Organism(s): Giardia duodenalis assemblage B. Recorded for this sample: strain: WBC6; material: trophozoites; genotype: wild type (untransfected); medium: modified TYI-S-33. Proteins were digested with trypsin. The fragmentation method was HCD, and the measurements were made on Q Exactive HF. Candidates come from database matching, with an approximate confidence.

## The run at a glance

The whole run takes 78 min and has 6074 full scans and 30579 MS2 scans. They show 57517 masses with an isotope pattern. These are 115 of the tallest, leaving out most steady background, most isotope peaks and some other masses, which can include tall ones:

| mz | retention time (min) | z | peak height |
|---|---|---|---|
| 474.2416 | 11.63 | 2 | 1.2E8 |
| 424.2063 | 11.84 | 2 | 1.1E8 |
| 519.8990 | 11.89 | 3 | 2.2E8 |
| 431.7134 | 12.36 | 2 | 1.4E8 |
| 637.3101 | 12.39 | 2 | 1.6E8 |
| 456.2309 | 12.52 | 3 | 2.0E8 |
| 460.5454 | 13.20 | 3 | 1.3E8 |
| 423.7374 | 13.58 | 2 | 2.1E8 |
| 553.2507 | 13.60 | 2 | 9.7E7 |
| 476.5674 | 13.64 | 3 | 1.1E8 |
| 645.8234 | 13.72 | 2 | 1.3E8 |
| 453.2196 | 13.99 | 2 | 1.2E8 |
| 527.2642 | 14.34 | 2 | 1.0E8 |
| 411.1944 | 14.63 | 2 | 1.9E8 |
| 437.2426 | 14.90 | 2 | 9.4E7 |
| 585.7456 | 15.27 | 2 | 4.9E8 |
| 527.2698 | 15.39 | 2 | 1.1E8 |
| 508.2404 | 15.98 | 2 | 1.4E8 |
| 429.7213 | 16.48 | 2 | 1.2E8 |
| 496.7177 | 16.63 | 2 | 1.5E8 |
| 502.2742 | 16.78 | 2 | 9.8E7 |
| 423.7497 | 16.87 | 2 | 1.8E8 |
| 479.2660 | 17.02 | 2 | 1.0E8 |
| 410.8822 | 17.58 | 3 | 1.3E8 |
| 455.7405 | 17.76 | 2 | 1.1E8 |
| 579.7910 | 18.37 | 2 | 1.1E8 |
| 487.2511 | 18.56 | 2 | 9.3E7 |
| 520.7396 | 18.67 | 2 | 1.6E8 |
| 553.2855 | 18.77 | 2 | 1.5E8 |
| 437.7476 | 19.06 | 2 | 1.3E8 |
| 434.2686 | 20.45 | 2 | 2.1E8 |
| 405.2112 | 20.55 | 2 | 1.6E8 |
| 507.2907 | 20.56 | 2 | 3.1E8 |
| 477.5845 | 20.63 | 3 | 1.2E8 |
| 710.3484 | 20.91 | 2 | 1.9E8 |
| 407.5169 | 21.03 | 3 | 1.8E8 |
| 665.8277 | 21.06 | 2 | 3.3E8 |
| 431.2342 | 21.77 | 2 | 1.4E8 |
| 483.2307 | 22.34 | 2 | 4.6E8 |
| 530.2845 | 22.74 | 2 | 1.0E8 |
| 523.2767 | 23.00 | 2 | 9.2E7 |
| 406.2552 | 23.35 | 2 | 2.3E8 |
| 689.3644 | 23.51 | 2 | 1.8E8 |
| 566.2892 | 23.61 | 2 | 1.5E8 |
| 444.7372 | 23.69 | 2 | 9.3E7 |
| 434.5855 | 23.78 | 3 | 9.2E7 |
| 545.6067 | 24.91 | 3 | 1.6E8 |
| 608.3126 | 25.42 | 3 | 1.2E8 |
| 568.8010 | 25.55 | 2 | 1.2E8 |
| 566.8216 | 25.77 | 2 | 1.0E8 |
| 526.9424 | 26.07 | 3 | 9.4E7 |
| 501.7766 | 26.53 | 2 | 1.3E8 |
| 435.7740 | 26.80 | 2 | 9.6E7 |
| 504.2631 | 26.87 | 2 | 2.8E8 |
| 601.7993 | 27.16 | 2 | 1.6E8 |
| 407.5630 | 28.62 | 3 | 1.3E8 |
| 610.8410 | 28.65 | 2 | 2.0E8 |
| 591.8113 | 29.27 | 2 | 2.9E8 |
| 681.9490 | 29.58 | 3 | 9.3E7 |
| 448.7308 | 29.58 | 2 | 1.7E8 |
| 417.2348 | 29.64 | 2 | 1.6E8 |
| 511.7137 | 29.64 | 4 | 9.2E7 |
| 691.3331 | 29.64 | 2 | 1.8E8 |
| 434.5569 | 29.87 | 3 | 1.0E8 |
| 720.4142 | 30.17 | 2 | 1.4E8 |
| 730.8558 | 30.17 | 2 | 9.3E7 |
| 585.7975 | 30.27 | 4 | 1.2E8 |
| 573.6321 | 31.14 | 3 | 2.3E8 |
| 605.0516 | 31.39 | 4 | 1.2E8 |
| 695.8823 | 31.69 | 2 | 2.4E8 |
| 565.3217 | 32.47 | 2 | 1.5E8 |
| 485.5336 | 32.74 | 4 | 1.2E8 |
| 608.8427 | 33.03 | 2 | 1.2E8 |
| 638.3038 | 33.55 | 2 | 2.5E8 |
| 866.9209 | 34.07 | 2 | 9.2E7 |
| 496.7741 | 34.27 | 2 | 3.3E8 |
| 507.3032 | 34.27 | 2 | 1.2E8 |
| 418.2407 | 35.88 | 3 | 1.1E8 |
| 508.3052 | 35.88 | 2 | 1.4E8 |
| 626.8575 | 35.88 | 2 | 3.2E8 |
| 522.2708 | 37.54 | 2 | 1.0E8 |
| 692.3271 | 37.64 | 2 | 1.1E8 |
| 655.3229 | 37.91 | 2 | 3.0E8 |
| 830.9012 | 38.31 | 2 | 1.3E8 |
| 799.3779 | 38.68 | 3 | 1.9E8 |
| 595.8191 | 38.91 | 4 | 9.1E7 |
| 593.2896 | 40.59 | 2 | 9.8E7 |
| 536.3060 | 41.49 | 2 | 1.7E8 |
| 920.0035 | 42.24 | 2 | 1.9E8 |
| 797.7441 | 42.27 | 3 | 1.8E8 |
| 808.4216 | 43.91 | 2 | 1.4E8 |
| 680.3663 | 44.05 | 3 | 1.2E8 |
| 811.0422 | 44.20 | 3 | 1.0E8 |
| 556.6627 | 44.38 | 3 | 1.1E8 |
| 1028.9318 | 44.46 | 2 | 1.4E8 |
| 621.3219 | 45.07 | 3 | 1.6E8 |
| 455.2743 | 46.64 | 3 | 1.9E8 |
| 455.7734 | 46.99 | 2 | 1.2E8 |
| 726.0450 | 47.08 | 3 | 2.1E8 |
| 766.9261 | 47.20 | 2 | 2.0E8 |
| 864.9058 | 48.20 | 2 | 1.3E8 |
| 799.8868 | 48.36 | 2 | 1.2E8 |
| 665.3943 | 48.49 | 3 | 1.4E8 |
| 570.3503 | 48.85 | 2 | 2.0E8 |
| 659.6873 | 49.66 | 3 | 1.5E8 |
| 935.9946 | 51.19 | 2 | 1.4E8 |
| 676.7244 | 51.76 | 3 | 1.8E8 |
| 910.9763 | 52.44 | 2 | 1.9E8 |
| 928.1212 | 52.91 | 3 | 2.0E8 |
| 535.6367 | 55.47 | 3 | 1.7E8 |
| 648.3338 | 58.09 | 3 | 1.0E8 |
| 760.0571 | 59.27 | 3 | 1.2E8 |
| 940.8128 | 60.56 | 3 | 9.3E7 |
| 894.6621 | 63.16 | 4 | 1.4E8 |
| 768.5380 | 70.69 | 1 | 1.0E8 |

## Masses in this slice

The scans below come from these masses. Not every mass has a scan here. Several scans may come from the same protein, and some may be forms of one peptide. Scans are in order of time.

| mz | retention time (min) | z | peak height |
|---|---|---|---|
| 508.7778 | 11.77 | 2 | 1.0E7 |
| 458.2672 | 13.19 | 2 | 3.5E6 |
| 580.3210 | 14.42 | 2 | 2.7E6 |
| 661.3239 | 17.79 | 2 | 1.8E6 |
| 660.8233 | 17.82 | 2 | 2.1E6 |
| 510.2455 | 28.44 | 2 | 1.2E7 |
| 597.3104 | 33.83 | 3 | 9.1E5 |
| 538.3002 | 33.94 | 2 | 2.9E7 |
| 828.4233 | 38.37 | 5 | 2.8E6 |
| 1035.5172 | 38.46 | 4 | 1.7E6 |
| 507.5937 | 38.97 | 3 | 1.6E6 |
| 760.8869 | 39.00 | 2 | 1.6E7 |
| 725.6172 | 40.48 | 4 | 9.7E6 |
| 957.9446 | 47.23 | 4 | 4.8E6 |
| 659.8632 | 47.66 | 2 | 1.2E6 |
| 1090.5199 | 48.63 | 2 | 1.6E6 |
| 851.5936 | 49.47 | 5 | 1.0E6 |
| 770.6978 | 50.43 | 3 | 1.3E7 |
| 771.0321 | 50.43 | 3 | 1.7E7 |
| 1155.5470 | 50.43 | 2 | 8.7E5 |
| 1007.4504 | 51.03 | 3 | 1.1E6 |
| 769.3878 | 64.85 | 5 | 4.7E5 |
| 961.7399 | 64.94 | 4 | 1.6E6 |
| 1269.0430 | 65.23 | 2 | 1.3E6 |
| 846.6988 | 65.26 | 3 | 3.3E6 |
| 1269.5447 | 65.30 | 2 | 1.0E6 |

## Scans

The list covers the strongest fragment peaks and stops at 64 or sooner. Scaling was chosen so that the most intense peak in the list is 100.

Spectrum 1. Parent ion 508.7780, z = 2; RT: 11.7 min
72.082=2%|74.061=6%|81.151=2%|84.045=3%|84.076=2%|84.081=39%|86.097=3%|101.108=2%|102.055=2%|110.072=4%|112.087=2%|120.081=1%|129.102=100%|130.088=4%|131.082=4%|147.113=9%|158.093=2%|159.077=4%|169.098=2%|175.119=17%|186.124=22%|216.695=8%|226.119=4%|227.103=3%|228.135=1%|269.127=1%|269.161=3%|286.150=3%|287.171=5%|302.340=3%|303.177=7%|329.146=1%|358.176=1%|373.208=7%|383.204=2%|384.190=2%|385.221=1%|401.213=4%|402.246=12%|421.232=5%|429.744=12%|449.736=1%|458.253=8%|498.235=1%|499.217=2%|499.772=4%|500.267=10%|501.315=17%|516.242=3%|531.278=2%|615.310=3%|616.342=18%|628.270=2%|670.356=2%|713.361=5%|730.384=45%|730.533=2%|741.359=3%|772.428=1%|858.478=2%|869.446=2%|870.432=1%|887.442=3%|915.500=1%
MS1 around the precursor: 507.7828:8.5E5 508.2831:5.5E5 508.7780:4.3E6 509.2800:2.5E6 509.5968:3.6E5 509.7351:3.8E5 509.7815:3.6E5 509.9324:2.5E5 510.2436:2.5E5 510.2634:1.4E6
Top candidate: TGKNDVVQR (near certain, 99%)
Source protein: Kinase/ NEK / Serine/threonine protein kinase (QR46_4803, A0A132NME0)
What each peak is:
72.082,immonium V
74.061,a1
84.045,immonium Q-NH3
84.081,immonium K-NH3
101.108,immonium K
112.087,immonium R-NH3
131.082,a2
158.093,y1-NH3
159.077,b2
175.119,y1
186.124,int(GK)
228.135,int(VQ)
269.161,b3-H2O
286.150,y2-NH3
287.171,b3
303.177,y2
329.146,int(NDV)
383.204,b4-H2O
384.190,b4-NH3
385.221,y3-NH3
401.213,b4
402.246,y3
421.232,y7-NH3^2
429.744,y7^2
449.736,y8-NH3^2
458.253,y8^2
498.235,b5-H2O
499.217,b5-NH3
499.772,precursor-H2O^2
500.267,precursor-NH3^2
501.315,y4
516.242,b5
615.310,b6
616.342,y5
713.361,y6-NH3
730.384,y6
858.478,y7
915.500,y8

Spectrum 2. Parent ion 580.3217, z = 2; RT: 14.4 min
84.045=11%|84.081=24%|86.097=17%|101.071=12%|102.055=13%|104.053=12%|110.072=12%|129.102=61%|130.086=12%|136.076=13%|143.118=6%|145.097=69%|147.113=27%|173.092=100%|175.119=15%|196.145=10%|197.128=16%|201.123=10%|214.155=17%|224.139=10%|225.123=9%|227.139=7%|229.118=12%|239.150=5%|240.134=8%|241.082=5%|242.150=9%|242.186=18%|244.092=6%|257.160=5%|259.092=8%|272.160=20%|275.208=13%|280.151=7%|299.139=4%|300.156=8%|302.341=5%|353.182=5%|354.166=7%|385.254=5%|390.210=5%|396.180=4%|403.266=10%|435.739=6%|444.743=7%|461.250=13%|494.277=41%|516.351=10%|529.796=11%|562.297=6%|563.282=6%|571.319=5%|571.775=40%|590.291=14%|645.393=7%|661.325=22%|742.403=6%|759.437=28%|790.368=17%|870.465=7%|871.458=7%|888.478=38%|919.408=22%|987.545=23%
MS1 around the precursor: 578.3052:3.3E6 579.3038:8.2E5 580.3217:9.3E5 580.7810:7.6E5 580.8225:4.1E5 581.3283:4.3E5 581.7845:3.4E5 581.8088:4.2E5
Top candidate: TAVENEIQKK (near certain, 99%)
Source protein: non-specific serine/threonine protein kinase (QR46_0571, A0A132NZ74)
What each peak is:
84.045,immonium E-H2O
84.081,immonium K-NH3
86.097,immonium L/I
101.071,immonium Q
102.055,immonium E
129.102,y1-H2O
130.086,y1-NH3
145.097,a2
147.113,y1
173.092,b2
201.123,int(VE-CO)
229.118,int(VE)
244.092,int(EN)
257.160,int(QK)
272.160,b3
275.208,y2
300.156,int(AVE)
385.254,y3-H2O
403.266,y3
435.739,y7-H2O^2
444.743,y7^2
494.277,y8^2
516.351,y4
529.796,y9^2
571.319,precursor-H2O^2
645.393,y5
742.403,y6-NH3
759.437,y6
870.465,y7-H2O
871.458,y7-NH3
888.478,y7
987.545,y8
Likely interfering peptide: QLEEAEANTR (2+), giving y1 175.119, b2 242.150, y3 390.210, y4 461.250, y5 590.291, y6 661.325, y7 790.368, y8 919.408

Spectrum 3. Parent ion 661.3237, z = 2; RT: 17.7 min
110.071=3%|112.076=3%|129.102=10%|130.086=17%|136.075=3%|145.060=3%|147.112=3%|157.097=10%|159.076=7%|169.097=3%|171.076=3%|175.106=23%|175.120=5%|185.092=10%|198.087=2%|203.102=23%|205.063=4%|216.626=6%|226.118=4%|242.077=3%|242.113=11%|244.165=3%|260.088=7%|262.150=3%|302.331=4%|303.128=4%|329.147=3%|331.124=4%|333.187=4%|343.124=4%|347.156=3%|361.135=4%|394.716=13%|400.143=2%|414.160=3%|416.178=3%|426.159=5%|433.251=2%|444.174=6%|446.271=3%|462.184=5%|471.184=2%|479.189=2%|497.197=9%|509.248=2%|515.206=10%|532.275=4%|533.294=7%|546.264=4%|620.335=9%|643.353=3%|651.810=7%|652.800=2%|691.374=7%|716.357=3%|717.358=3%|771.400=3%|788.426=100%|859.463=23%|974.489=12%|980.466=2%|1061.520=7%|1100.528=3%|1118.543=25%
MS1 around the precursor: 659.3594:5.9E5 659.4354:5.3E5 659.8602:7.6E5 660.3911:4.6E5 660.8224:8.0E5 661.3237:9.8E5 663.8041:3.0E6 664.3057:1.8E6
Top candidate: TTGSDAPASSLASR as its M+1 isotope (near certain, 99%)
What each peak is:
145.060,int(GS)
159.076,int(TG)
169.097,int(AP)
175.106,a2
175.120,y1
185.092,b2-H2O
203.102,b2
242.077,int(GSD-H2O)
242.113,b3-H2O
260.088,int(GSD)
262.150,y2
329.147,b4-H2O
331.124,int(GSDA)
333.187,y3
347.156,b4
361.135,int(TGSD)
394.716,y8^2
444.174,b5-H2O
446.271,y4
462.184,b5
515.206,b6-H2O
620.335,y6
691.374,y7
771.400,y8-NH3
788.426,y8
859.463,y9
974.489,y10
1061.520,y11
1100.528,y12-H2O
1118.543,y12

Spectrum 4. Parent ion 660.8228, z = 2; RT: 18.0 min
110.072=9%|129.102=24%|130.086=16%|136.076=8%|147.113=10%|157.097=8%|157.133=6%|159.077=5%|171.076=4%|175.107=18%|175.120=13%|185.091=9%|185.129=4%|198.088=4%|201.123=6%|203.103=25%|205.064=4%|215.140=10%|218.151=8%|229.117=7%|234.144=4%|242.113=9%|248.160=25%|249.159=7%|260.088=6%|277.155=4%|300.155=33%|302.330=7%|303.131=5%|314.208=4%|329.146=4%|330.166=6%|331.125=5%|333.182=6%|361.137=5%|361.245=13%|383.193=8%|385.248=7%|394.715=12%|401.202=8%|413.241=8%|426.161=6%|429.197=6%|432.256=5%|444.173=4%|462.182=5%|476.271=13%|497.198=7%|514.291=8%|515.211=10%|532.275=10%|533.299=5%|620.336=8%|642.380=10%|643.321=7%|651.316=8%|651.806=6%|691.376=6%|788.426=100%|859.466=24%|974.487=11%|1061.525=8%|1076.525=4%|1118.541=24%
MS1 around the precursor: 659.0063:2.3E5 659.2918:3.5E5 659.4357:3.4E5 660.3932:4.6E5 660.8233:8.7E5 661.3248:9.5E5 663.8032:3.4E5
Top candidate: TTGSDAPASSLASR (near certain, 99%)
What each peak is:
157.133,int(LA-CO)
159.077,int(TG)
175.107,a2
175.120,y1
185.091,b2-H2O
185.129,int(LA)
201.123,int(SL)
203.103,b2
242.113,b3-H2O
260.088,int(GSD)
329.146,b4-H2O
331.125,int(GSDA)
333.182,y3
361.137,int(TGSD)
394.715,y8^2
444.173,b5-H2O
462.182,b5
515.211,b6-H2O
533.299,y5
620.336,y6
651.806,precursor-H2O^2
691.376,y7
788.426,y8
859.466,y9
974.487,y10
1061.525,y11
1118.541,y12

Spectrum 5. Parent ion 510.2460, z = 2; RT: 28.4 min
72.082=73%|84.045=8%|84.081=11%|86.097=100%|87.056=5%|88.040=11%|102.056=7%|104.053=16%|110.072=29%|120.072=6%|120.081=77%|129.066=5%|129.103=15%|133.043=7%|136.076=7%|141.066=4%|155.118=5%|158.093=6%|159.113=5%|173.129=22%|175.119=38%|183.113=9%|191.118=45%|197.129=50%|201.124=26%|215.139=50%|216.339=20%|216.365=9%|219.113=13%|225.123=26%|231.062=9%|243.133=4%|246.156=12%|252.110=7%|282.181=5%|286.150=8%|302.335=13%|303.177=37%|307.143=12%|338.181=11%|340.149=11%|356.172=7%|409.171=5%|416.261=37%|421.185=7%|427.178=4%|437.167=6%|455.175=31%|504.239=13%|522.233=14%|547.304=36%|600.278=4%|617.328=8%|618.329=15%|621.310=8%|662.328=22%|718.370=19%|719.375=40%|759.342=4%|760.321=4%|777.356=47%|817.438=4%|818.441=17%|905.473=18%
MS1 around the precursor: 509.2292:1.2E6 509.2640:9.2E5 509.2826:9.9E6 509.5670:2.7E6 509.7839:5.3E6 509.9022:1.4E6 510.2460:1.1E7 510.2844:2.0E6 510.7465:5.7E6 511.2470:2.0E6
Top candidate: ELDDMLQR (near certain, 99%)
Source protein: Kinase/ NEK / Serine/threonine protein kinase (QR46_4803, A0A132NME0)
What each peak is:
84.045,immonium E-H2O
86.097,immonium L/I
88.040,immonium D
102.056,a1
104.053,immonium M
158.093,y1-NH3
175.119,y1
215.139,a2
225.123,b2-H2O
231.062,int(DD)
243.133,b2
286.150,y2-NH3
303.177,y2
340.149,b3-H2O
416.261,y3
455.175,b4-H2O
547.304,y4
662.328,y5
759.342,y6-H2O
760.321,y6-NH3
777.356,y6
Likely interfering peptide: LSVTLEEAR (2+), giving b2 201.124, y2 246.156, y4 504.239, y5 617.328, y6 718.370, y7 817.438

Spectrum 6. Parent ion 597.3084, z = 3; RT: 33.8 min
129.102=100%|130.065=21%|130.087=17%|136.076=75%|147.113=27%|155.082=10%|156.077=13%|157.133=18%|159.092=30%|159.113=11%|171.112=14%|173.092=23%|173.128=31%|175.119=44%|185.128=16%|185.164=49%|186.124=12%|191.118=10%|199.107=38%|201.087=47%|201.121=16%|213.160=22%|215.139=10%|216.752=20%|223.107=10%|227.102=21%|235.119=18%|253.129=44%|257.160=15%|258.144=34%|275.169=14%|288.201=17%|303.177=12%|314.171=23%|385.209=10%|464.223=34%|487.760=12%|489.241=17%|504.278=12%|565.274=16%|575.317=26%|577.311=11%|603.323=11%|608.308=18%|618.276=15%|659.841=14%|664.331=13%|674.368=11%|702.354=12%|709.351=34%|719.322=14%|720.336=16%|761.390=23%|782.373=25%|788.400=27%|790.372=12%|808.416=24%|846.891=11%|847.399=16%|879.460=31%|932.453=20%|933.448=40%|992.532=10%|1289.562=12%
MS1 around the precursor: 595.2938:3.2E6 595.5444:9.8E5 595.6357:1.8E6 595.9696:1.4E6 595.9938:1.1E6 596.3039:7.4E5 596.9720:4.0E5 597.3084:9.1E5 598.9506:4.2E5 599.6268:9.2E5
Top candidate: C[Carbamidomethyl]KVGGISPTQSAWEIR as its M+1 isotope (likely, 80%)
What each peak is:
159.092,immonium W
175.119,y1
288.201,y2
603.323,y4
664.331,y12-NH3^2
674.368,y5
702.354,b7
761.390,y6
782.373,b8-NH3

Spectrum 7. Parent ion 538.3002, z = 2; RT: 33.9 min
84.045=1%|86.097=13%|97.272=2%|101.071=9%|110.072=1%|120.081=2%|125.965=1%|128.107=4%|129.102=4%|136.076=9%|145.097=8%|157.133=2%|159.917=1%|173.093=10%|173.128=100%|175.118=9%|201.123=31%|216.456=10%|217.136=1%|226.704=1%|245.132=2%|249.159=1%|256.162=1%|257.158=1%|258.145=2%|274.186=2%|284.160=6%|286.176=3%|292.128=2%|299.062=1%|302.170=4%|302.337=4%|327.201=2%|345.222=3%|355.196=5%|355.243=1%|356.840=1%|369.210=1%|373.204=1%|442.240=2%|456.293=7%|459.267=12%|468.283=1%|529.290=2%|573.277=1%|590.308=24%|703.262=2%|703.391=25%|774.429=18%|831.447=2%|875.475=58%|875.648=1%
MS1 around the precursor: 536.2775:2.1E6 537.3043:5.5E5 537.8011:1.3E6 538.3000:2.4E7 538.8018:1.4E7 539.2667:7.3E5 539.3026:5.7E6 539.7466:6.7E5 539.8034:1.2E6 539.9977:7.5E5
Top candidate: TVTALMNAVR (near certain, 99%)
Source protein: Kinase/ NEK / Serine/threonine protein kinase (QR46_4803, A0A132NME0)
What each peak is:
86.097,immonium L/I
145.097,int(TA-CO)
173.093,int(TA)
173.128,a2
175.118,y1
201.123,b2
217.136,int(LM-CO)
245.132,int(LM)
257.158,y2-NH3
274.186,y2
284.160,b3-H2O
286.176,int(TAL)
302.170,b3
345.222,y3
355.196,b4-H2O
373.204,b4
442.240,y4-NH3
459.267,y4
468.283,b5-H2O
529.290,precursor-H2O^2
573.277,y5-NH3
590.308,y5
703.391,y6
774.429,y7
875.475,y8

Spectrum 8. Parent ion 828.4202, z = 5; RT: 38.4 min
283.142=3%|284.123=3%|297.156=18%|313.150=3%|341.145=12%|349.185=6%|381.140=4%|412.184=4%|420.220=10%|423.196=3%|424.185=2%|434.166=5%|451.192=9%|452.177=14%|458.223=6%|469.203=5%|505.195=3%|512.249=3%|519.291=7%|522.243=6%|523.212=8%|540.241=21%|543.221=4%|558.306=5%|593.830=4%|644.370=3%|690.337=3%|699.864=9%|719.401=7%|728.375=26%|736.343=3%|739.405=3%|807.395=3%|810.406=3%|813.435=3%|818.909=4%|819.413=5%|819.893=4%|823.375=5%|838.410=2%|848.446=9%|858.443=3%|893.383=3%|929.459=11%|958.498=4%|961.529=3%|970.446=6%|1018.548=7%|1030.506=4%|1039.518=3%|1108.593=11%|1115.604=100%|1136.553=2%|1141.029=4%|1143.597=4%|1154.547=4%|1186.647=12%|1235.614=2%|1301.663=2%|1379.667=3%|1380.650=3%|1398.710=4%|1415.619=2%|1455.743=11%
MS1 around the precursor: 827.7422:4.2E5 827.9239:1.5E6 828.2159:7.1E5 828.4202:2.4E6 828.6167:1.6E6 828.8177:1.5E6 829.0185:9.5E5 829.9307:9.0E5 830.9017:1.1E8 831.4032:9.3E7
Top candidate: DMPQAPGAPSFDAKPANPEPPAPKEPEKVLTPEEIEANK as its M+1 isotope (toss-up, 55%)
What each peak is:
543.221,b5
739.405,y20^3
929.459,y8
1030.506,y9
1108.593,y20^2
1143.597,y10

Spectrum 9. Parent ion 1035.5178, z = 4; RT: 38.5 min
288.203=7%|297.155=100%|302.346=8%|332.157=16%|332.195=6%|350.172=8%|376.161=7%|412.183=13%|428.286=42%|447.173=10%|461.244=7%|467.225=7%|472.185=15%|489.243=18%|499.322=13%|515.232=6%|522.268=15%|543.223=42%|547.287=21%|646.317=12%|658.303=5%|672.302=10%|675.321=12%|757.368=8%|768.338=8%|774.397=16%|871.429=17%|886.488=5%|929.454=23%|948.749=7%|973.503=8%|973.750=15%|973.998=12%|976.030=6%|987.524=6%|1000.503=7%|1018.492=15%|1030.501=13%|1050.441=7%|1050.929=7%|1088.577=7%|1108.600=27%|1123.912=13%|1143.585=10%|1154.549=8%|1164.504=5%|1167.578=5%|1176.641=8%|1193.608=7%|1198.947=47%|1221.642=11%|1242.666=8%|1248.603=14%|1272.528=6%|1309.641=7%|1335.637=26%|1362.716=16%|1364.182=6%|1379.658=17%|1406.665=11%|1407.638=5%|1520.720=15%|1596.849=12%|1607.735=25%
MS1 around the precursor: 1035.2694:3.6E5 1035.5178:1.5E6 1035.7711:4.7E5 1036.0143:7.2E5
Top candidate: DMPQAPGAPSFDAKPANPEPPAPKEPEKVLTPEEIEANK as its M+2 isotope (very likely, 85%)
What each peak is:
297.155,int(PQA)
332.195,y3
412.183,int(ANPE)
461.244,y4
472.185,b4
515.232,a5
522.268,int(PQAPGA)
543.223,b5
646.317,int(PSFDAK)
768.338,b8
929.454,y8
973.503,y37^4
973.750,y37^4+i
973.998,y37^4+2i
976.030,y17^2
1030.501,y9
1108.600,y20^2
1123.912,y31^3
1143.585,y10
1198.947,y34^3
1221.642,y22^2
1242.666,y11
1362.716,y25^2
1596.849,y14

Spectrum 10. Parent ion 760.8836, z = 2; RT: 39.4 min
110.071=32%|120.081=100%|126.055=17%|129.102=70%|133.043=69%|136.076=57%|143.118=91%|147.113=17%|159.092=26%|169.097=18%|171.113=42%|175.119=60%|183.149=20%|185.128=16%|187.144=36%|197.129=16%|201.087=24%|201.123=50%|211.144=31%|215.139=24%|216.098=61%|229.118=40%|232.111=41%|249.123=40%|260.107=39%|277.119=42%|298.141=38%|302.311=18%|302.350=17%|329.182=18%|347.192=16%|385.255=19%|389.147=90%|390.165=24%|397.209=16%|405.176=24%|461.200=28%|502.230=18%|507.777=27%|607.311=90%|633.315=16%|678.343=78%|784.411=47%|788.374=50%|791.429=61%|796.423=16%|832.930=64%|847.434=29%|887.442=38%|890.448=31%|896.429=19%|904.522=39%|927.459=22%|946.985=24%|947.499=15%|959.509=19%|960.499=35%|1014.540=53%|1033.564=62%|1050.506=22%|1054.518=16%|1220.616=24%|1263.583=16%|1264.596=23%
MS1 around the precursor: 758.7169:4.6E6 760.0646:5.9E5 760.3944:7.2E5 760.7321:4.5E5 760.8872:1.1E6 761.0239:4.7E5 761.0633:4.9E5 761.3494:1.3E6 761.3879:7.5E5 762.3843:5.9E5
Top candidate: VEC[Carbamidomethyl]VEILAPYEAK (near certain, 99%)
Source protein: Kinase/ NEK / Serine/threonine protein kinase (QR46_4803, A0A132NME0)
What each peak is:
129.102,y1-H2O
133.043,immonium C(cam)
136.076,immonium Y
147.113,y1
201.123,a2
229.118,b2
329.182,y3-H2O
347.192,y3
389.147,b3
390.165,int(PYE)
461.200,int(APYE)
502.230,int(C[Carbamidomethyl]VEI)
607.311,y5
678.343,y6
791.429,y7
904.522,y8
1033.564,y9

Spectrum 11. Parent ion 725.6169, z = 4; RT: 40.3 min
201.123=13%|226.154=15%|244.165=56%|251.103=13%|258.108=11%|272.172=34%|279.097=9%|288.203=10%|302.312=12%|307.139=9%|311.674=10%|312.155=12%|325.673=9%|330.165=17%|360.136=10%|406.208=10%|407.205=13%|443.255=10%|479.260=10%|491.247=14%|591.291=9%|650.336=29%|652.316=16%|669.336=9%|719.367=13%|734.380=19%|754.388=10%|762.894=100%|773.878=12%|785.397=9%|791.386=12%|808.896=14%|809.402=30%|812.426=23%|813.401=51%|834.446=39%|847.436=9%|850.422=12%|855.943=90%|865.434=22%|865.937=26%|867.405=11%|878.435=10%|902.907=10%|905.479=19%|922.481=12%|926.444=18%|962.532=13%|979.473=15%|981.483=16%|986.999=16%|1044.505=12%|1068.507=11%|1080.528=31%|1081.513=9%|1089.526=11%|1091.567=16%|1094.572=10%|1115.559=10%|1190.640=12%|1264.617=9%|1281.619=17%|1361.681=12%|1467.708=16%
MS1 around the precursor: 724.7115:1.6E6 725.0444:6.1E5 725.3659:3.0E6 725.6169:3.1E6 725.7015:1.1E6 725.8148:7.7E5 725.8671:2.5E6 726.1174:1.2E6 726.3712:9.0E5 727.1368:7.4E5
Top candidate: none found

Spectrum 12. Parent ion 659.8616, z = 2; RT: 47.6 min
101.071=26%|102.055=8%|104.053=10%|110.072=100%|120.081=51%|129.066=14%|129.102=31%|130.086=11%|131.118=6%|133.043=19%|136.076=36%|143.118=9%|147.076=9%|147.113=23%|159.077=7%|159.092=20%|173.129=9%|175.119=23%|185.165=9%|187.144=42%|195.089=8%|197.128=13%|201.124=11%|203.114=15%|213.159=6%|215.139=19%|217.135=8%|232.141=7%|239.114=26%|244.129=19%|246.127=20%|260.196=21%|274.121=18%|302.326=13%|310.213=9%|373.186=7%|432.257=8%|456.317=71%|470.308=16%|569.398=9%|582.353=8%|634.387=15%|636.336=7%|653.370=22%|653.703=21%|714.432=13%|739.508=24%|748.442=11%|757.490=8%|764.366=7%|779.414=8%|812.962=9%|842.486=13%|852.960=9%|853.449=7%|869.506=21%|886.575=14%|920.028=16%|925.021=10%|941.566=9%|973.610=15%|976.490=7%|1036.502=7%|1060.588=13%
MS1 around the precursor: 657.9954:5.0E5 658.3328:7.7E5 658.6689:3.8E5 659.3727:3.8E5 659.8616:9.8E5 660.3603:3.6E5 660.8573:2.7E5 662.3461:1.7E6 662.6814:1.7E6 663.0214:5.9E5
Top candidate: GAGC[Carbamidomethyl]SFGLIPVLK (near certain, 99%)
Source protein: Serine/threonine-protein phosphatase (QR46_2835, A0A132NSY8)
What each peak is:
101.071,a2
120.081,immonium F
129.066,b2
129.102,y1-H2O
130.086,y1-NH3
133.043,immonium C(cam)
147.113,y1
260.196,y2
310.213,int(IPV)
456.317,y4
569.398,y5
739.508,y7
886.575,y8
973.610,y9

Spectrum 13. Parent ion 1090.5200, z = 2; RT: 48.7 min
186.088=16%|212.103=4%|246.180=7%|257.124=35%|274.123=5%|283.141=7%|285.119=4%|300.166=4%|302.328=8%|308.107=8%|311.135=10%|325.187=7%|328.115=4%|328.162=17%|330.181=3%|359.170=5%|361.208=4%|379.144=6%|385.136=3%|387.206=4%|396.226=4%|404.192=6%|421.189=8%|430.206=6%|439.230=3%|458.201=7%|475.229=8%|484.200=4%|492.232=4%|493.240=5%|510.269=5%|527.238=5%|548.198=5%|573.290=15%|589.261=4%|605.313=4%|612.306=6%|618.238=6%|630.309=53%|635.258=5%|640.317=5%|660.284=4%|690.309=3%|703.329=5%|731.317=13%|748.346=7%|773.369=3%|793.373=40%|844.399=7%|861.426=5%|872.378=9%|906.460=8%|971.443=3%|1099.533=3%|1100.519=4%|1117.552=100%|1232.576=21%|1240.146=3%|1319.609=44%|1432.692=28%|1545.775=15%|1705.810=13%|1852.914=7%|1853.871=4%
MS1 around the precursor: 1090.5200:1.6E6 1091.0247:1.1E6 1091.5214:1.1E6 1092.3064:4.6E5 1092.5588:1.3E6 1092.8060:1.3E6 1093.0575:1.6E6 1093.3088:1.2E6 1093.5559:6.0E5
Top candidate: ANAAFC[Carbamidomethyl]LLSDPNIYGPDDVK (near certain, 99%)
What each peak is:
186.088,b2
212.103,int(PN)
246.180,y2
257.124,b3
274.123,int(C[Carbamidomethyl]L)
300.166,a4
308.107,int(FC[Carbamidomethyl])
311.135,b4-NH3
325.187,int(PNI)
328.115,int(PDD)
328.162,b4
361.208,y3
379.144,int(AFC[Carbamidomethyl])
385.136,int(GPDD)
387.206,int(C[Carbamidomethyl]LL)
404.192,int(NAAF)
421.189,int(FC[Carbamidomethyl]L)
458.201,b5-NH3
475.229,b5
573.290,y5
612.306,y6-H2O
618.238,b6-NH3
630.309,y6
635.258,b6
731.317,b7-NH3
748.346,b7
793.373,y7
844.399,b8-NH3
861.426,b8
906.460,y8
1099.533,y10-H2O
1100.519,y10-NH3
1117.552,y10
1232.576,y11
1319.609,y12
1432.692,y13
1545.775,y14
1705.810,y15

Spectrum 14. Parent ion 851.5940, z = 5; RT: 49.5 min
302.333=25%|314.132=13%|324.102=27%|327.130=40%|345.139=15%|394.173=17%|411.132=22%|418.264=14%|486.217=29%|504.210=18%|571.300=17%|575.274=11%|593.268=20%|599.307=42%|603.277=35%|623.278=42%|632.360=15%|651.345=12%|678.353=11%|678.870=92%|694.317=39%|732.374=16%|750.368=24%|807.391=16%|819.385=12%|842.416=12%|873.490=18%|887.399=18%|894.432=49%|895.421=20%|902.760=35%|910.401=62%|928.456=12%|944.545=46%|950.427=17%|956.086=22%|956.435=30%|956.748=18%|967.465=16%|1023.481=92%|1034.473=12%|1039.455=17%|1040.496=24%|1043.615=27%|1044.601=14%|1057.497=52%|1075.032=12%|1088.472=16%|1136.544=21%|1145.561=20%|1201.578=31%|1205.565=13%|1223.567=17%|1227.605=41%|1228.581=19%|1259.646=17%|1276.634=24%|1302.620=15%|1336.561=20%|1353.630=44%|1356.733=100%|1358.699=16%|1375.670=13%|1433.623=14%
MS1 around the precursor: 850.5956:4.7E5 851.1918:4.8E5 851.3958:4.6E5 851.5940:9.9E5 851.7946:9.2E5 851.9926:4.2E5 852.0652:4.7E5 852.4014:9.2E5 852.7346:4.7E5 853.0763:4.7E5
Top candidate: IKESEYC[Carbamidomethyl]LISYC[Carbamidomethyl]PYDNHFIFSDDKGLYSLTAQC[Carbamidomethyl]SK as its M+2 isotope (very likely, 90%)
What each peak is:
394.173,y3
411.132,int(SYC[Carbamidomethyl])
593.268,y5
678.353,y12^2
694.317,y6
750.368,b6
807.391,y7
894.432,y8
902.760,y23^3
910.401,b7
956.086,y24^3
1023.481,b8
1039.455,y26^3
1040.496,y18^2
1057.497,y9
1136.544,b9
1205.565,b10-H2O
1223.567,y21^2
1227.605,y11
1353.630,y23^2
1433.623,y24^2

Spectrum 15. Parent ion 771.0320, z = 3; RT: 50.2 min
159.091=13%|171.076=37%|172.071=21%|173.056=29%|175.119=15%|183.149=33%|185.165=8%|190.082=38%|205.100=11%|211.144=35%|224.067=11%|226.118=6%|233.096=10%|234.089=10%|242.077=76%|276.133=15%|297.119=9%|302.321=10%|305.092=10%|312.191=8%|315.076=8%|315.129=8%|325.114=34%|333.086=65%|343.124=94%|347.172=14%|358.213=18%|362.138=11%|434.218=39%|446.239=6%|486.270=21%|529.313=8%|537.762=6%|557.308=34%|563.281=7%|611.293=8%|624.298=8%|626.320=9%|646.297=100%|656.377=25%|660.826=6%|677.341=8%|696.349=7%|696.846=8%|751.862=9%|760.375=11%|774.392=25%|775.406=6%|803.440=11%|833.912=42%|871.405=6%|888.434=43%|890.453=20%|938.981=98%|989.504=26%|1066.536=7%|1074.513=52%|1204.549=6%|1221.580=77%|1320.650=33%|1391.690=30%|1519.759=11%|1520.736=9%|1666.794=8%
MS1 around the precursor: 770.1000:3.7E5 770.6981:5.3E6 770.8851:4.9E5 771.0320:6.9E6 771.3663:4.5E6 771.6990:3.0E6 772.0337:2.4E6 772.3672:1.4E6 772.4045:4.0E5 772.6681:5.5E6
Top candidate: DGC[Carbamidomethyl]TPLFQAVFWNKPDC[Carbamidomethyl]VR as its M+1 isotope (near certain, 99%)
Source protein: Kinase/ NEK / Serine/threonine protein kinase (QR46_4803, A0A132NME0)
What each peak is:
159.091,immonium W
173.056,b2
175.119,y1
183.149,int(PL-CO)
211.144,int(PL)
276.133,int(FQ)
305.092,a3
312.191,int(TPL)
315.076,b3-H2O
333.086,b3
347.172,int(FQA)
358.213,int(PLF)
434.218,y3
446.239,int(FQAV)
486.270,int(PLFQ)
537.762,y8^2
557.308,int(PLFQA)
611.293,y9^2
646.297,y5
656.377,int(PLFQAV)
660.826,y10^2
696.349,y11^2
696.846,y11^2+i
751.862,y12-NH3^2
760.375,y12^2
774.392,y6
833.912,y13^2
871.405,y7-NH3
888.434,y7
890.453,y14^2
938.981,y15^2
989.504,y16^2
1074.513,y8
1204.549,y9-NH3
1221.580,y9
1320.650,y10
1391.690,y11
1519.759,y12

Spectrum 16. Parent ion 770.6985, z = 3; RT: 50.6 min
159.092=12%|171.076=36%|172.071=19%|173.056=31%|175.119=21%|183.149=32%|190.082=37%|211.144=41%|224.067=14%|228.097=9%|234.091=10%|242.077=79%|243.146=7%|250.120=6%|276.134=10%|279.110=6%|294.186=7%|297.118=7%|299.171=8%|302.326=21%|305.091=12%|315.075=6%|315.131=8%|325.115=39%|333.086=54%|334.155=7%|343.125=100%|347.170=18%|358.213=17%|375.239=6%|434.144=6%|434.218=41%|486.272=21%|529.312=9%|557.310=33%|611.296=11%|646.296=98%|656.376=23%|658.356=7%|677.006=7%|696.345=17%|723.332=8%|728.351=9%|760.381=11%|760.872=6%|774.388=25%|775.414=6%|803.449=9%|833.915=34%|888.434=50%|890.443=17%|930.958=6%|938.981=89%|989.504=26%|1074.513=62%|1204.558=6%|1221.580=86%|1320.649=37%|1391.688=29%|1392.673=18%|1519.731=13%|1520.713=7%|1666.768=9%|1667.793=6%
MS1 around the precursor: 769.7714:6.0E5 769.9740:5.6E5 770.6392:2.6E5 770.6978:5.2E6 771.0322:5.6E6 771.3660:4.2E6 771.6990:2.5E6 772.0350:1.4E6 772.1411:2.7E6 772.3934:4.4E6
Top candidate: DGC[Carbamidomethyl]TPLFQAVFWNKPDC[Carbamidomethyl]VR (near certain, 99%)
Source protein: Kinase/ NEK / Serine/threonine protein kinase (QR46_4803, A0A132NME0)
What each peak is:
159.092,immonium W
173.056,b2
175.119,y1
183.149,int(PL-CO)
211.144,int(PL)
243.146,int(NK)
276.134,int(FQ)
299.171,int(QAV)
305.091,a3
315.075,b3-H2O
333.086,b3
334.155,int(FW)
347.170,int(FQA)
358.213,int(PLF)
434.218,y3
486.272,int(PLFQ)
557.310,int(PLFQA)
611.296,y9^2
646.296,y5
656.376,int(PLFQAV)
696.345,y11^2
760.381,y12^2
774.388,y6
833.915,y13^2
888.434,y7
890.443,y14^2
938.981,y15^2
989.504,y16^2
1074.513,y8
1204.558,y9-NH3
1221.580,y9
1320.649,y10
1391.688,y11
1519.731,y12

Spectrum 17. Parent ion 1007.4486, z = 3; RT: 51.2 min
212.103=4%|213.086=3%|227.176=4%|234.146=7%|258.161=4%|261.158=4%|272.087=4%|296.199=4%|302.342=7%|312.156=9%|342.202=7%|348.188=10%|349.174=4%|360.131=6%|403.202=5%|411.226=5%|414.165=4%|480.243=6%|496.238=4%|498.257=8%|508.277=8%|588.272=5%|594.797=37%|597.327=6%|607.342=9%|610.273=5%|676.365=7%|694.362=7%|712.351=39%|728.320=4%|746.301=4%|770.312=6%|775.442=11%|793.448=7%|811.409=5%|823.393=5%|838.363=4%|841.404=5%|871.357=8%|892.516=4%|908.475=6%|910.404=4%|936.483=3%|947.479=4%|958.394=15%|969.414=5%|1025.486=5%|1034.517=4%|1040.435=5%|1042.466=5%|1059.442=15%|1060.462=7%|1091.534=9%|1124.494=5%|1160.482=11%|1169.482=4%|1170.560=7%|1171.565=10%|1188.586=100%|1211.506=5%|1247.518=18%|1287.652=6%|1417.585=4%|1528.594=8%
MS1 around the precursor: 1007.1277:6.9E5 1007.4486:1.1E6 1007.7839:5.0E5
Top candidate: LLDMDSYMAEC[Carbamidomethyl]AQW[Oxidation]VPGSGDVNTISNK as its M+3 isotope (very likely, 90%) / LLDMDSYM[Oxidation]AEC[Carbamidomethyl]AQWVPGSGDVNTISNK as its M+3 isotope (long shot, 5%)
What each peak is under the best match:
227.176,b2
261.158,y2
342.202,b3
348.188,y3
360.131,int(C[Carbamidomethyl]AQ)
414.165,int(PGSGD)
588.272,b5
594.797,y12^2
676.365,y6
775.442,y7
838.363,b7
947.479,y9
969.414,b8
1034.517,y10
1040.435,b9
1091.534,y11
1169.482,b10
1170.560,y12-H2O
1171.565,y12-NH3
1188.586,y12
1287.652,y13
1528.594,b13

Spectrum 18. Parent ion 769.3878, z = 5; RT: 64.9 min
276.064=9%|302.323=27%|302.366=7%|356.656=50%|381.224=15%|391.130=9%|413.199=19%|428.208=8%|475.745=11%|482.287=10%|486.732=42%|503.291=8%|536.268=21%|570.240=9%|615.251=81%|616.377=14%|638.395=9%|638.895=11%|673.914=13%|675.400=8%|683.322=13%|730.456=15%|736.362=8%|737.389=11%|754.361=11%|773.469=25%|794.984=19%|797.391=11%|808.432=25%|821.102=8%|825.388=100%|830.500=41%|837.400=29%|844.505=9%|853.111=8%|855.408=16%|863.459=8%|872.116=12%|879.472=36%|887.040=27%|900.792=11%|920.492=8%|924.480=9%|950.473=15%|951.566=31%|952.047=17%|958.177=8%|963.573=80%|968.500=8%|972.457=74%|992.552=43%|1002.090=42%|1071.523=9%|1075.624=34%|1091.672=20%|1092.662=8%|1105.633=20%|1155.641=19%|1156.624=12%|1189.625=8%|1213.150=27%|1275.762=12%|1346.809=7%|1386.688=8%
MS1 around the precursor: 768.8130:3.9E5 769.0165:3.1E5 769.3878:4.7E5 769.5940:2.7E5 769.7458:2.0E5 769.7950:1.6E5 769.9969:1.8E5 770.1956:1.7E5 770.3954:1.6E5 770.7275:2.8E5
Top candidate: HYGDAAPIFVASGMDC[Carbamidomethyl]FTELAELAALKPHILTVAGR as its M+1 isotope (very likely, 90%)
What each peak is:
276.064,int(DC[Carbamidomethyl])
356.656,b7^2
391.130,int(SGMD)
413.199,b8^2
482.287,y9^2
486.732,b9^2
503.291,y5
536.268,b10^2
615.251,b6
616.377,y6
638.395,y12^2
638.895,y12^2+i
673.914,y13^2
730.456,y14^2
794.984,y15^2
797.391,a8
825.388,b8
830.500,y16^2
887.040,y17^2
900.792,y25^3
924.480,y26^3
951.566,y18^2
963.573,y9
972.457,b9
1002.090,y19^2
1071.523,b10
1075.624,y20^2
1091.672,y10
1155.641,y21^2
1213.150,y22^2
1346.809,y13

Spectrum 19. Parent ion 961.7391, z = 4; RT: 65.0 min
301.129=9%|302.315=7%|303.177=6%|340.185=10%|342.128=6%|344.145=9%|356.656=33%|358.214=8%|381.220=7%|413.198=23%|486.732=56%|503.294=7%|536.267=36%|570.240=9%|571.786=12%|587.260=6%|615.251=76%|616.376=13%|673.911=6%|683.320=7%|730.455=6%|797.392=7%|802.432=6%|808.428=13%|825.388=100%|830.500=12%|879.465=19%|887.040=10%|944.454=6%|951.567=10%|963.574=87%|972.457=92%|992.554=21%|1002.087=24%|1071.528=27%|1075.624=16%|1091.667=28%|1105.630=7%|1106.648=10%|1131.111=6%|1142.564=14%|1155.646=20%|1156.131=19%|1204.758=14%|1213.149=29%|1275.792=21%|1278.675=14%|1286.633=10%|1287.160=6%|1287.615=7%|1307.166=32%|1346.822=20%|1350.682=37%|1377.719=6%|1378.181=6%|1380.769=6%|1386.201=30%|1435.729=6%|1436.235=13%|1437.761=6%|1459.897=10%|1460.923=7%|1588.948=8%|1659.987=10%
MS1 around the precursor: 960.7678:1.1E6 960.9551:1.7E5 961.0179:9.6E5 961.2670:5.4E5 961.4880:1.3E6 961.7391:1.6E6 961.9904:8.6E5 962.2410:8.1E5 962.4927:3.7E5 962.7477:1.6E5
Top candidate: HYGDAAPIFVASGMDC[Carbamidomethyl]FTELAELAALKPHILTVAGR as its M+2 isotope (near certain, 99%)
What each peak is:
301.129,b2
303.177,y3
356.656,b7^2
358.214,int(PIF)
413.198,b8^2
486.732,b9^2
503.294,y5
536.267,b10^2
571.786,b11^2
587.260,a6
615.251,b6
616.376,y6
673.911,y13^2
730.455,y14^2
797.392,a8
825.388,b8
830.500,y16^2
887.040,y17^2
951.567,y18^2
963.574,y9
972.457,b9
1002.087,y19^2
1071.528,b10
1075.624,y20^2
1091.667,y10
1142.564,b11
1155.646,y21^2
1204.758,y11
1213.149,y22^2
1275.792,y12
1278.675,y23^2
1286.633,b13
1307.166,y24^2
1346.822,y13
1350.682,y25^2
1377.719,y26-NH3^2
1386.201,y26^2
1435.729,y27^2
1436.235,y27^2+i
1459.897,y14
1588.948,y15
1659.987,y16

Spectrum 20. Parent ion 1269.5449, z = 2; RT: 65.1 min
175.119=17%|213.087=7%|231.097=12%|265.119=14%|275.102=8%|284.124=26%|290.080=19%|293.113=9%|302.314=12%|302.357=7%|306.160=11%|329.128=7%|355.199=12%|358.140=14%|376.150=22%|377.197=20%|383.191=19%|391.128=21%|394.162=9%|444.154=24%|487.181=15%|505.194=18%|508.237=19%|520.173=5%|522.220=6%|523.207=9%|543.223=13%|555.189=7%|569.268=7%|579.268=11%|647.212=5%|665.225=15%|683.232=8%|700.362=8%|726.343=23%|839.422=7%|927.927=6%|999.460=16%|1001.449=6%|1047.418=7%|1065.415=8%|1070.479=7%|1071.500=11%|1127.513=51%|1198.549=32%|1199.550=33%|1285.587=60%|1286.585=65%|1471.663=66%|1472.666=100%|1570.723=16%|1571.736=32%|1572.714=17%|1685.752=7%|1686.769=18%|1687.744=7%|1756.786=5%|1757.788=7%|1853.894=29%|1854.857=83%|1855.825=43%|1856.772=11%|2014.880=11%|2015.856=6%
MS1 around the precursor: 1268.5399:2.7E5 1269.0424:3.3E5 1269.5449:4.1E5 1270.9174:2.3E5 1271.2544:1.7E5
Top candidate: EYTEC[Carbamidomethyl]PADVWSAGAC[Carbamidomethyl]IFAMAMR as its M+2 isotope (near certain, 99%)
Source protein: Kinase/ NEK / Serine/threonine protein kinase (QR46_4803, A0A132NME0)
What each peak is:
175.119,y1
213.087,int(TE-H2O)
231.097,int(TE)
265.119,a2
275.102,b2-H2O
284.124,int(PAD)
290.080,int(EC[Carbamidomethyl])
293.113,b2
306.160,y2
329.128,int(C[Carbamidomethyl]PA)
376.150,b3-H2O
377.197,y3
383.191,int(PADV)
391.128,int(TEC[Carbamidomethyl])
394.162,b3
444.154,int(C[Carbamidomethyl]PAD)
505.194,b4-H2O
508.237,y4
523.207,b4
569.268,int(PADVW)
579.268,y5
665.225,b5-H2O
683.232,b5
726.343,y6
839.422,y7
999.460,y8
1047.418,b9-H2O
1065.415,b9
1070.479,y9
1127.513,y10
1198.549,y11
1199.550,y11+i
1285.587,y12
1286.585,y12+i
1471.663,y13
1472.666,y13+i
1570.723,y14
1571.736,y14+i
1685.752,y15
1686.769,y15+i
1756.786,y16
1757.788,y16+i

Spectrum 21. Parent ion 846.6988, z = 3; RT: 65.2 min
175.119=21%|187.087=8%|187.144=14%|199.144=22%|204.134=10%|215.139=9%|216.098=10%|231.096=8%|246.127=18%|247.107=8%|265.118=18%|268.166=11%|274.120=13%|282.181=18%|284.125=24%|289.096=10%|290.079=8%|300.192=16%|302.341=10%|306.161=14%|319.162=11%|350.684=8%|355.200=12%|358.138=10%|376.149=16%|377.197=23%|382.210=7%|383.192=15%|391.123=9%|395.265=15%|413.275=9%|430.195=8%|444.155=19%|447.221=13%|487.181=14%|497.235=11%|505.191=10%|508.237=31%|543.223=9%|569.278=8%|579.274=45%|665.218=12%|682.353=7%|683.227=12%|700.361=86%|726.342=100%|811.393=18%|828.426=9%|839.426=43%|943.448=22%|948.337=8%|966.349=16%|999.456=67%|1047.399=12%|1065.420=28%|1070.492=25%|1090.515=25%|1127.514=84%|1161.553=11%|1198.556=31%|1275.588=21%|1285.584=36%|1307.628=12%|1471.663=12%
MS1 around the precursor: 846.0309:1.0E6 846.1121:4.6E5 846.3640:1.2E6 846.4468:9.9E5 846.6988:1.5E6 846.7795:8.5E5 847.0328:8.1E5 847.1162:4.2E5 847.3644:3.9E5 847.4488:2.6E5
Top candidate: EYTEC[Carbamidomethyl]PADVWSAGAC[Carbamidomethyl]IFAMAMR as its M+2 isotope (near certain, 99%)
Source protein: Kinase/ NEK / Serine/threonine protein kinase (QR46_4803, A0A132NME0)
What each peak is:
175.119,y1
216.098,int(SAG)
231.096,int(TE)
265.118,a2
274.120,int(WS)
284.125,int(PAD)
289.096,int(GAC[Carbamidomethyl])
290.079,int(EC[Carbamidomethyl])
306.161,y2
376.149,b3-H2O
377.197,y3
383.192,int(PADV)
444.155,int(C[Carbamidomethyl]PAD)
505.191,b4-H2O
508.237,y4
579.274,y5
665.218,b5-H2O
683.227,b5
726.342,y6
839.426,y7
948.337,b8-H2O
966.349,b8
999.456,y8
1047.399,b9-H2O
1065.420,b9
1070.492,y9
1127.514,y10
1198.556,y11
1285.584,y12
1471.663,y13

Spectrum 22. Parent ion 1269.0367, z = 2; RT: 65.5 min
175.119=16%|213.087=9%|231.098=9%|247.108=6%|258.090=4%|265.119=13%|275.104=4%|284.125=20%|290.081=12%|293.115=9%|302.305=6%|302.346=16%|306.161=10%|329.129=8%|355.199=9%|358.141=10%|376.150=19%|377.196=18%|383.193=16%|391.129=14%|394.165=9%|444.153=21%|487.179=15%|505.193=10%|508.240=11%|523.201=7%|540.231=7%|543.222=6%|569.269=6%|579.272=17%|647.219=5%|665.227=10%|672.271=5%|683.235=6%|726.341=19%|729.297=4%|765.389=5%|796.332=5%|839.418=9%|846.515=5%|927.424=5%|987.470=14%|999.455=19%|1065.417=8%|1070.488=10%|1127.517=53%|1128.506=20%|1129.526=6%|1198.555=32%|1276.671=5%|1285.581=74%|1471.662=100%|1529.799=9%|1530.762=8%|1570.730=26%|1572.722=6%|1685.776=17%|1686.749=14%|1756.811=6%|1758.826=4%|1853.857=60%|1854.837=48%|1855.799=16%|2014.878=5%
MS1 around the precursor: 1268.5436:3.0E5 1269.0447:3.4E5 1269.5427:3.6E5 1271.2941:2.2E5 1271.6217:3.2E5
Top candidate: EYTEC[Carbamidomethyl]PADVWSAGAC[Carbamidomethyl]IFAMAMR as its M+1 isotope (near certain, 99%)
Source protein: Kinase/ NEK / Serine/threonine protein kinase (QR46_4803, A0A132NME0)
What each peak is:
175.119,y1
213.087,int(TE-H2O)
231.098,int(TE)
258.090,int(C[Carbamidomethyl]P)
265.119,a2
275.104,b2-H2O
284.125,int(PAD)
290.081,int(EC[Carbamidomethyl])
293.115,b2
306.161,y2
329.129,int(C[Carbamidomethyl]PA)
376.150,b3-H2O
377.196,y3
383.193,int(PADV)
391.129,int(TEC[Carbamidomethyl])
394.165,b3
444.153,int(C[Carbamidomethyl]PAD)
505.193,b4-H2O
508.240,y4
523.201,b4
569.269,int(PADVW)
579.272,y5
665.227,b5-H2O
683.235,b5
726.341,y6
839.418,y7
927.424,y17^2
999.455,y8
1065.417,b9
1070.488,y9
1127.517,y10
1198.555,y11
1285.581,y12
1471.662,y13
1570.730,y14
1685.776,y15
1756.811,y16
1853.857,y17

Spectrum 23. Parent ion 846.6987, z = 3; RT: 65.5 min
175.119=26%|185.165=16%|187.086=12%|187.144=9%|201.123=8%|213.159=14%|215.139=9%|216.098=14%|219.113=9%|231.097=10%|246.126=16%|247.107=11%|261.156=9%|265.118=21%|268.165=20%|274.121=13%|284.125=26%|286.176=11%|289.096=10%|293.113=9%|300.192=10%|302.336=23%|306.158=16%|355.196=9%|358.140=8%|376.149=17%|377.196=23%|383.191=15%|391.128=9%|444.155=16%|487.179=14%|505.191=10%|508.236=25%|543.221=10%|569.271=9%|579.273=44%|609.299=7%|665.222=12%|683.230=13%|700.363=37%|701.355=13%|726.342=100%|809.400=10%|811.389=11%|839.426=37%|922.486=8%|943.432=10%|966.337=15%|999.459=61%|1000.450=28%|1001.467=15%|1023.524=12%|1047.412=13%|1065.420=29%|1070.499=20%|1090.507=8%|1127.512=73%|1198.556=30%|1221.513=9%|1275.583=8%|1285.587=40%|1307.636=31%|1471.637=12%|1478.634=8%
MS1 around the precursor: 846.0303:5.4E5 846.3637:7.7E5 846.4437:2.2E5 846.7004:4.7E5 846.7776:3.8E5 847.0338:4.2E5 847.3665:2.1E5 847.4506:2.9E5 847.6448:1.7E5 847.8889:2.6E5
Top candidate: EYTEC[Carbamidomethyl]PADVWSAGAC[Carbamidomethyl]IFAMAMR as its M+2 isotope (near certain, 99%)
Source protein: Kinase/ NEK / Serine/threonine protein kinase (QR46_4803, A0A132NME0)
What each peak is:
175.119,y1
216.098,int(SAG)
219.113,int(FA)
231.097,int(TE)
265.118,a2
274.121,int(WS)
284.125,int(PAD)
289.096,int(GAC[Carbamidomethyl])
293.113,b2
306.158,y2
376.149,b3-H2O
377.196,y3
383.191,int(PADV)
391.128,int(TEC[Carbamidomethyl])
444.155,int(C[Carbamidomethyl]PAD)
505.191,b4-H2O
508.236,y4
569.271,int(PADVW)
579.273,y5
665.222,b5-H2O
683.230,b5
726.342,y6
839.426,y7
966.337,b8
999.459,y8
1047.412,b9-H2O
1065.420,b9
1070.499,y9
1127.512,y10
1198.556,y11
1285.587,y12

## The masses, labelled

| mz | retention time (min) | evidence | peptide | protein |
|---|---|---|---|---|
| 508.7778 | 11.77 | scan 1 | TGKNDVVQR | Kinase/ NEK / Serine/threonine protein kinase (A0A132NME0) |
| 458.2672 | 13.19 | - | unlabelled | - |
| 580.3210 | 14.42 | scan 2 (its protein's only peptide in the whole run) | TAVENEIQKK | non-specific serine/threonine protein kinase (A0A132NZ74) (rests on one peptide) |
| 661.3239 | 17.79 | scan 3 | TTGSDAPASSLASR as its M+1 isotope | - |
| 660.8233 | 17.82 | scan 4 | TTGSDAPASSLASR | - |
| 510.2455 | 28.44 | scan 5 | ELDDMLQR | Kinase/ NEK / Serine/threonine protein kinase (A0A132NME0) |
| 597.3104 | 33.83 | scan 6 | C[Carbamidomethyl]KVGGISPTQSAWEIR as its M+1 isotope (uncertain) | - |
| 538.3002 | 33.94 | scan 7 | TVTALMNAVR | Kinase/ NEK / Serine/threonine protein kinase (A0A132NME0) |
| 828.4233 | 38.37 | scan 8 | DMPQAPGAPSFDAKPANPEPPAPKEPEKVLTPEEIEANK as its M+1 isotope (uncertain) | - |
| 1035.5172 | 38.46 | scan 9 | DMPQAPGAPSFDAKPANPEPPAPKEPEKVLTPEEIEANK as its M+2 isotope | - |
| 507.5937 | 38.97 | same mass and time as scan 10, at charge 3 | VEC[Carbamidomethyl]VEILAPYEAK | Kinase/ NEK / Serine/threonine protein kinase (A0A132NME0) |
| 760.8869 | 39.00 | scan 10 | VEC[Carbamidomethyl]VEILAPYEAK | Kinase/ NEK / Serine/threonine protein kinase (A0A132NME0) |
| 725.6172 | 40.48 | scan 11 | unlabelled | - |
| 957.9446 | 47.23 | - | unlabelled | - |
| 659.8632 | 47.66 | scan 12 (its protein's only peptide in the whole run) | GAGC[Carbamidomethyl]SFGLIPVLK | Serine/threonine-protein phosphatase (A0A132NSY8) (rests on one peptide) |
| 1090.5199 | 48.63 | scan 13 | ANAAFC[Carbamidomethyl]LLSDPNIYGPDDVK | - |
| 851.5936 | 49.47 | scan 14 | IKESEYC[Carbamidomethyl]LISYC[Carbamidomethyl]PYDNHFIFSDDKGLYSLTAQC[Carbamidomethyl]SK as its M+2 isotope | - |
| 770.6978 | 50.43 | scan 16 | DGC[Carbamidomethyl]TPLFQAVFWNKPDC[Carbamidomethyl]VR | Kinase/ NEK / Serine/threonine protein kinase (A0A132NME0) |
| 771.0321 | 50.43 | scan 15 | DGC[Carbamidomethyl]TPLFQAVFWNKPDC[Carbamidomethyl]VR as its M+1 isotope | Kinase/ NEK / Serine/threonine protein kinase (A0A132NME0) |
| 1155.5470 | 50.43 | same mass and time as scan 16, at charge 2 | DGC[Carbamidomethyl]TPLFQAVFWNKPDC[Carbamidomethyl]VR | Kinase/ NEK / Serine/threonine protein kinase (A0A132NME0) |
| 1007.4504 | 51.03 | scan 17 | LLDMDSYMAEC[Carbamidomethyl]AQW[Oxidation]VPGSGDVNTISNK as its M+3 isotope (site uncertain) | - |
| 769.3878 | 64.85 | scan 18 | HYGDAAPIFVASGMDC[Carbamidomethyl]FTELAELAALKPHILTVAGR as its M+1 isotope | - |
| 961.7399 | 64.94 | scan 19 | HYGDAAPIFVASGMDC[Carbamidomethyl]FTELAELAALKPHILTVAGR as its M+2 isotope | - |
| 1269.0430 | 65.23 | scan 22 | EYTEC[Carbamidomethyl]PADVWSAGAC[Carbamidomethyl]IFAMAMR as its M+1 isotope | Kinase/ NEK / Serine/threonine protein kinase (A0A132NME0) |
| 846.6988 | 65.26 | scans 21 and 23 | EYTEC[Carbamidomethyl]PADVWSAGAC[Carbamidomethyl]IFAMAMR as its M+2 isotope | Kinase/ NEK / Serine/threonine protein kinase (A0A132NME0) |
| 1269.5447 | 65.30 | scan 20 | EYTEC[Carbamidomethyl]PADVWSAGAC[Carbamidomethyl]IFAMAMR as its M+2 isotope | Kinase/ NEK / Serine/threonine protein kinase (A0A132NME0) |

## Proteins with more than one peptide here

- Scans 1, 5, 7, 10, 15, 16, 20, 21, 22 and 23: 6 peptides of Kinase/ NEK / Serine/threonine protein kinase (QR46_4803, A0A132NME0). These scans cover residues 200-221, 252-259, 515-533, 613-631 and 664-676 of its 715 residues.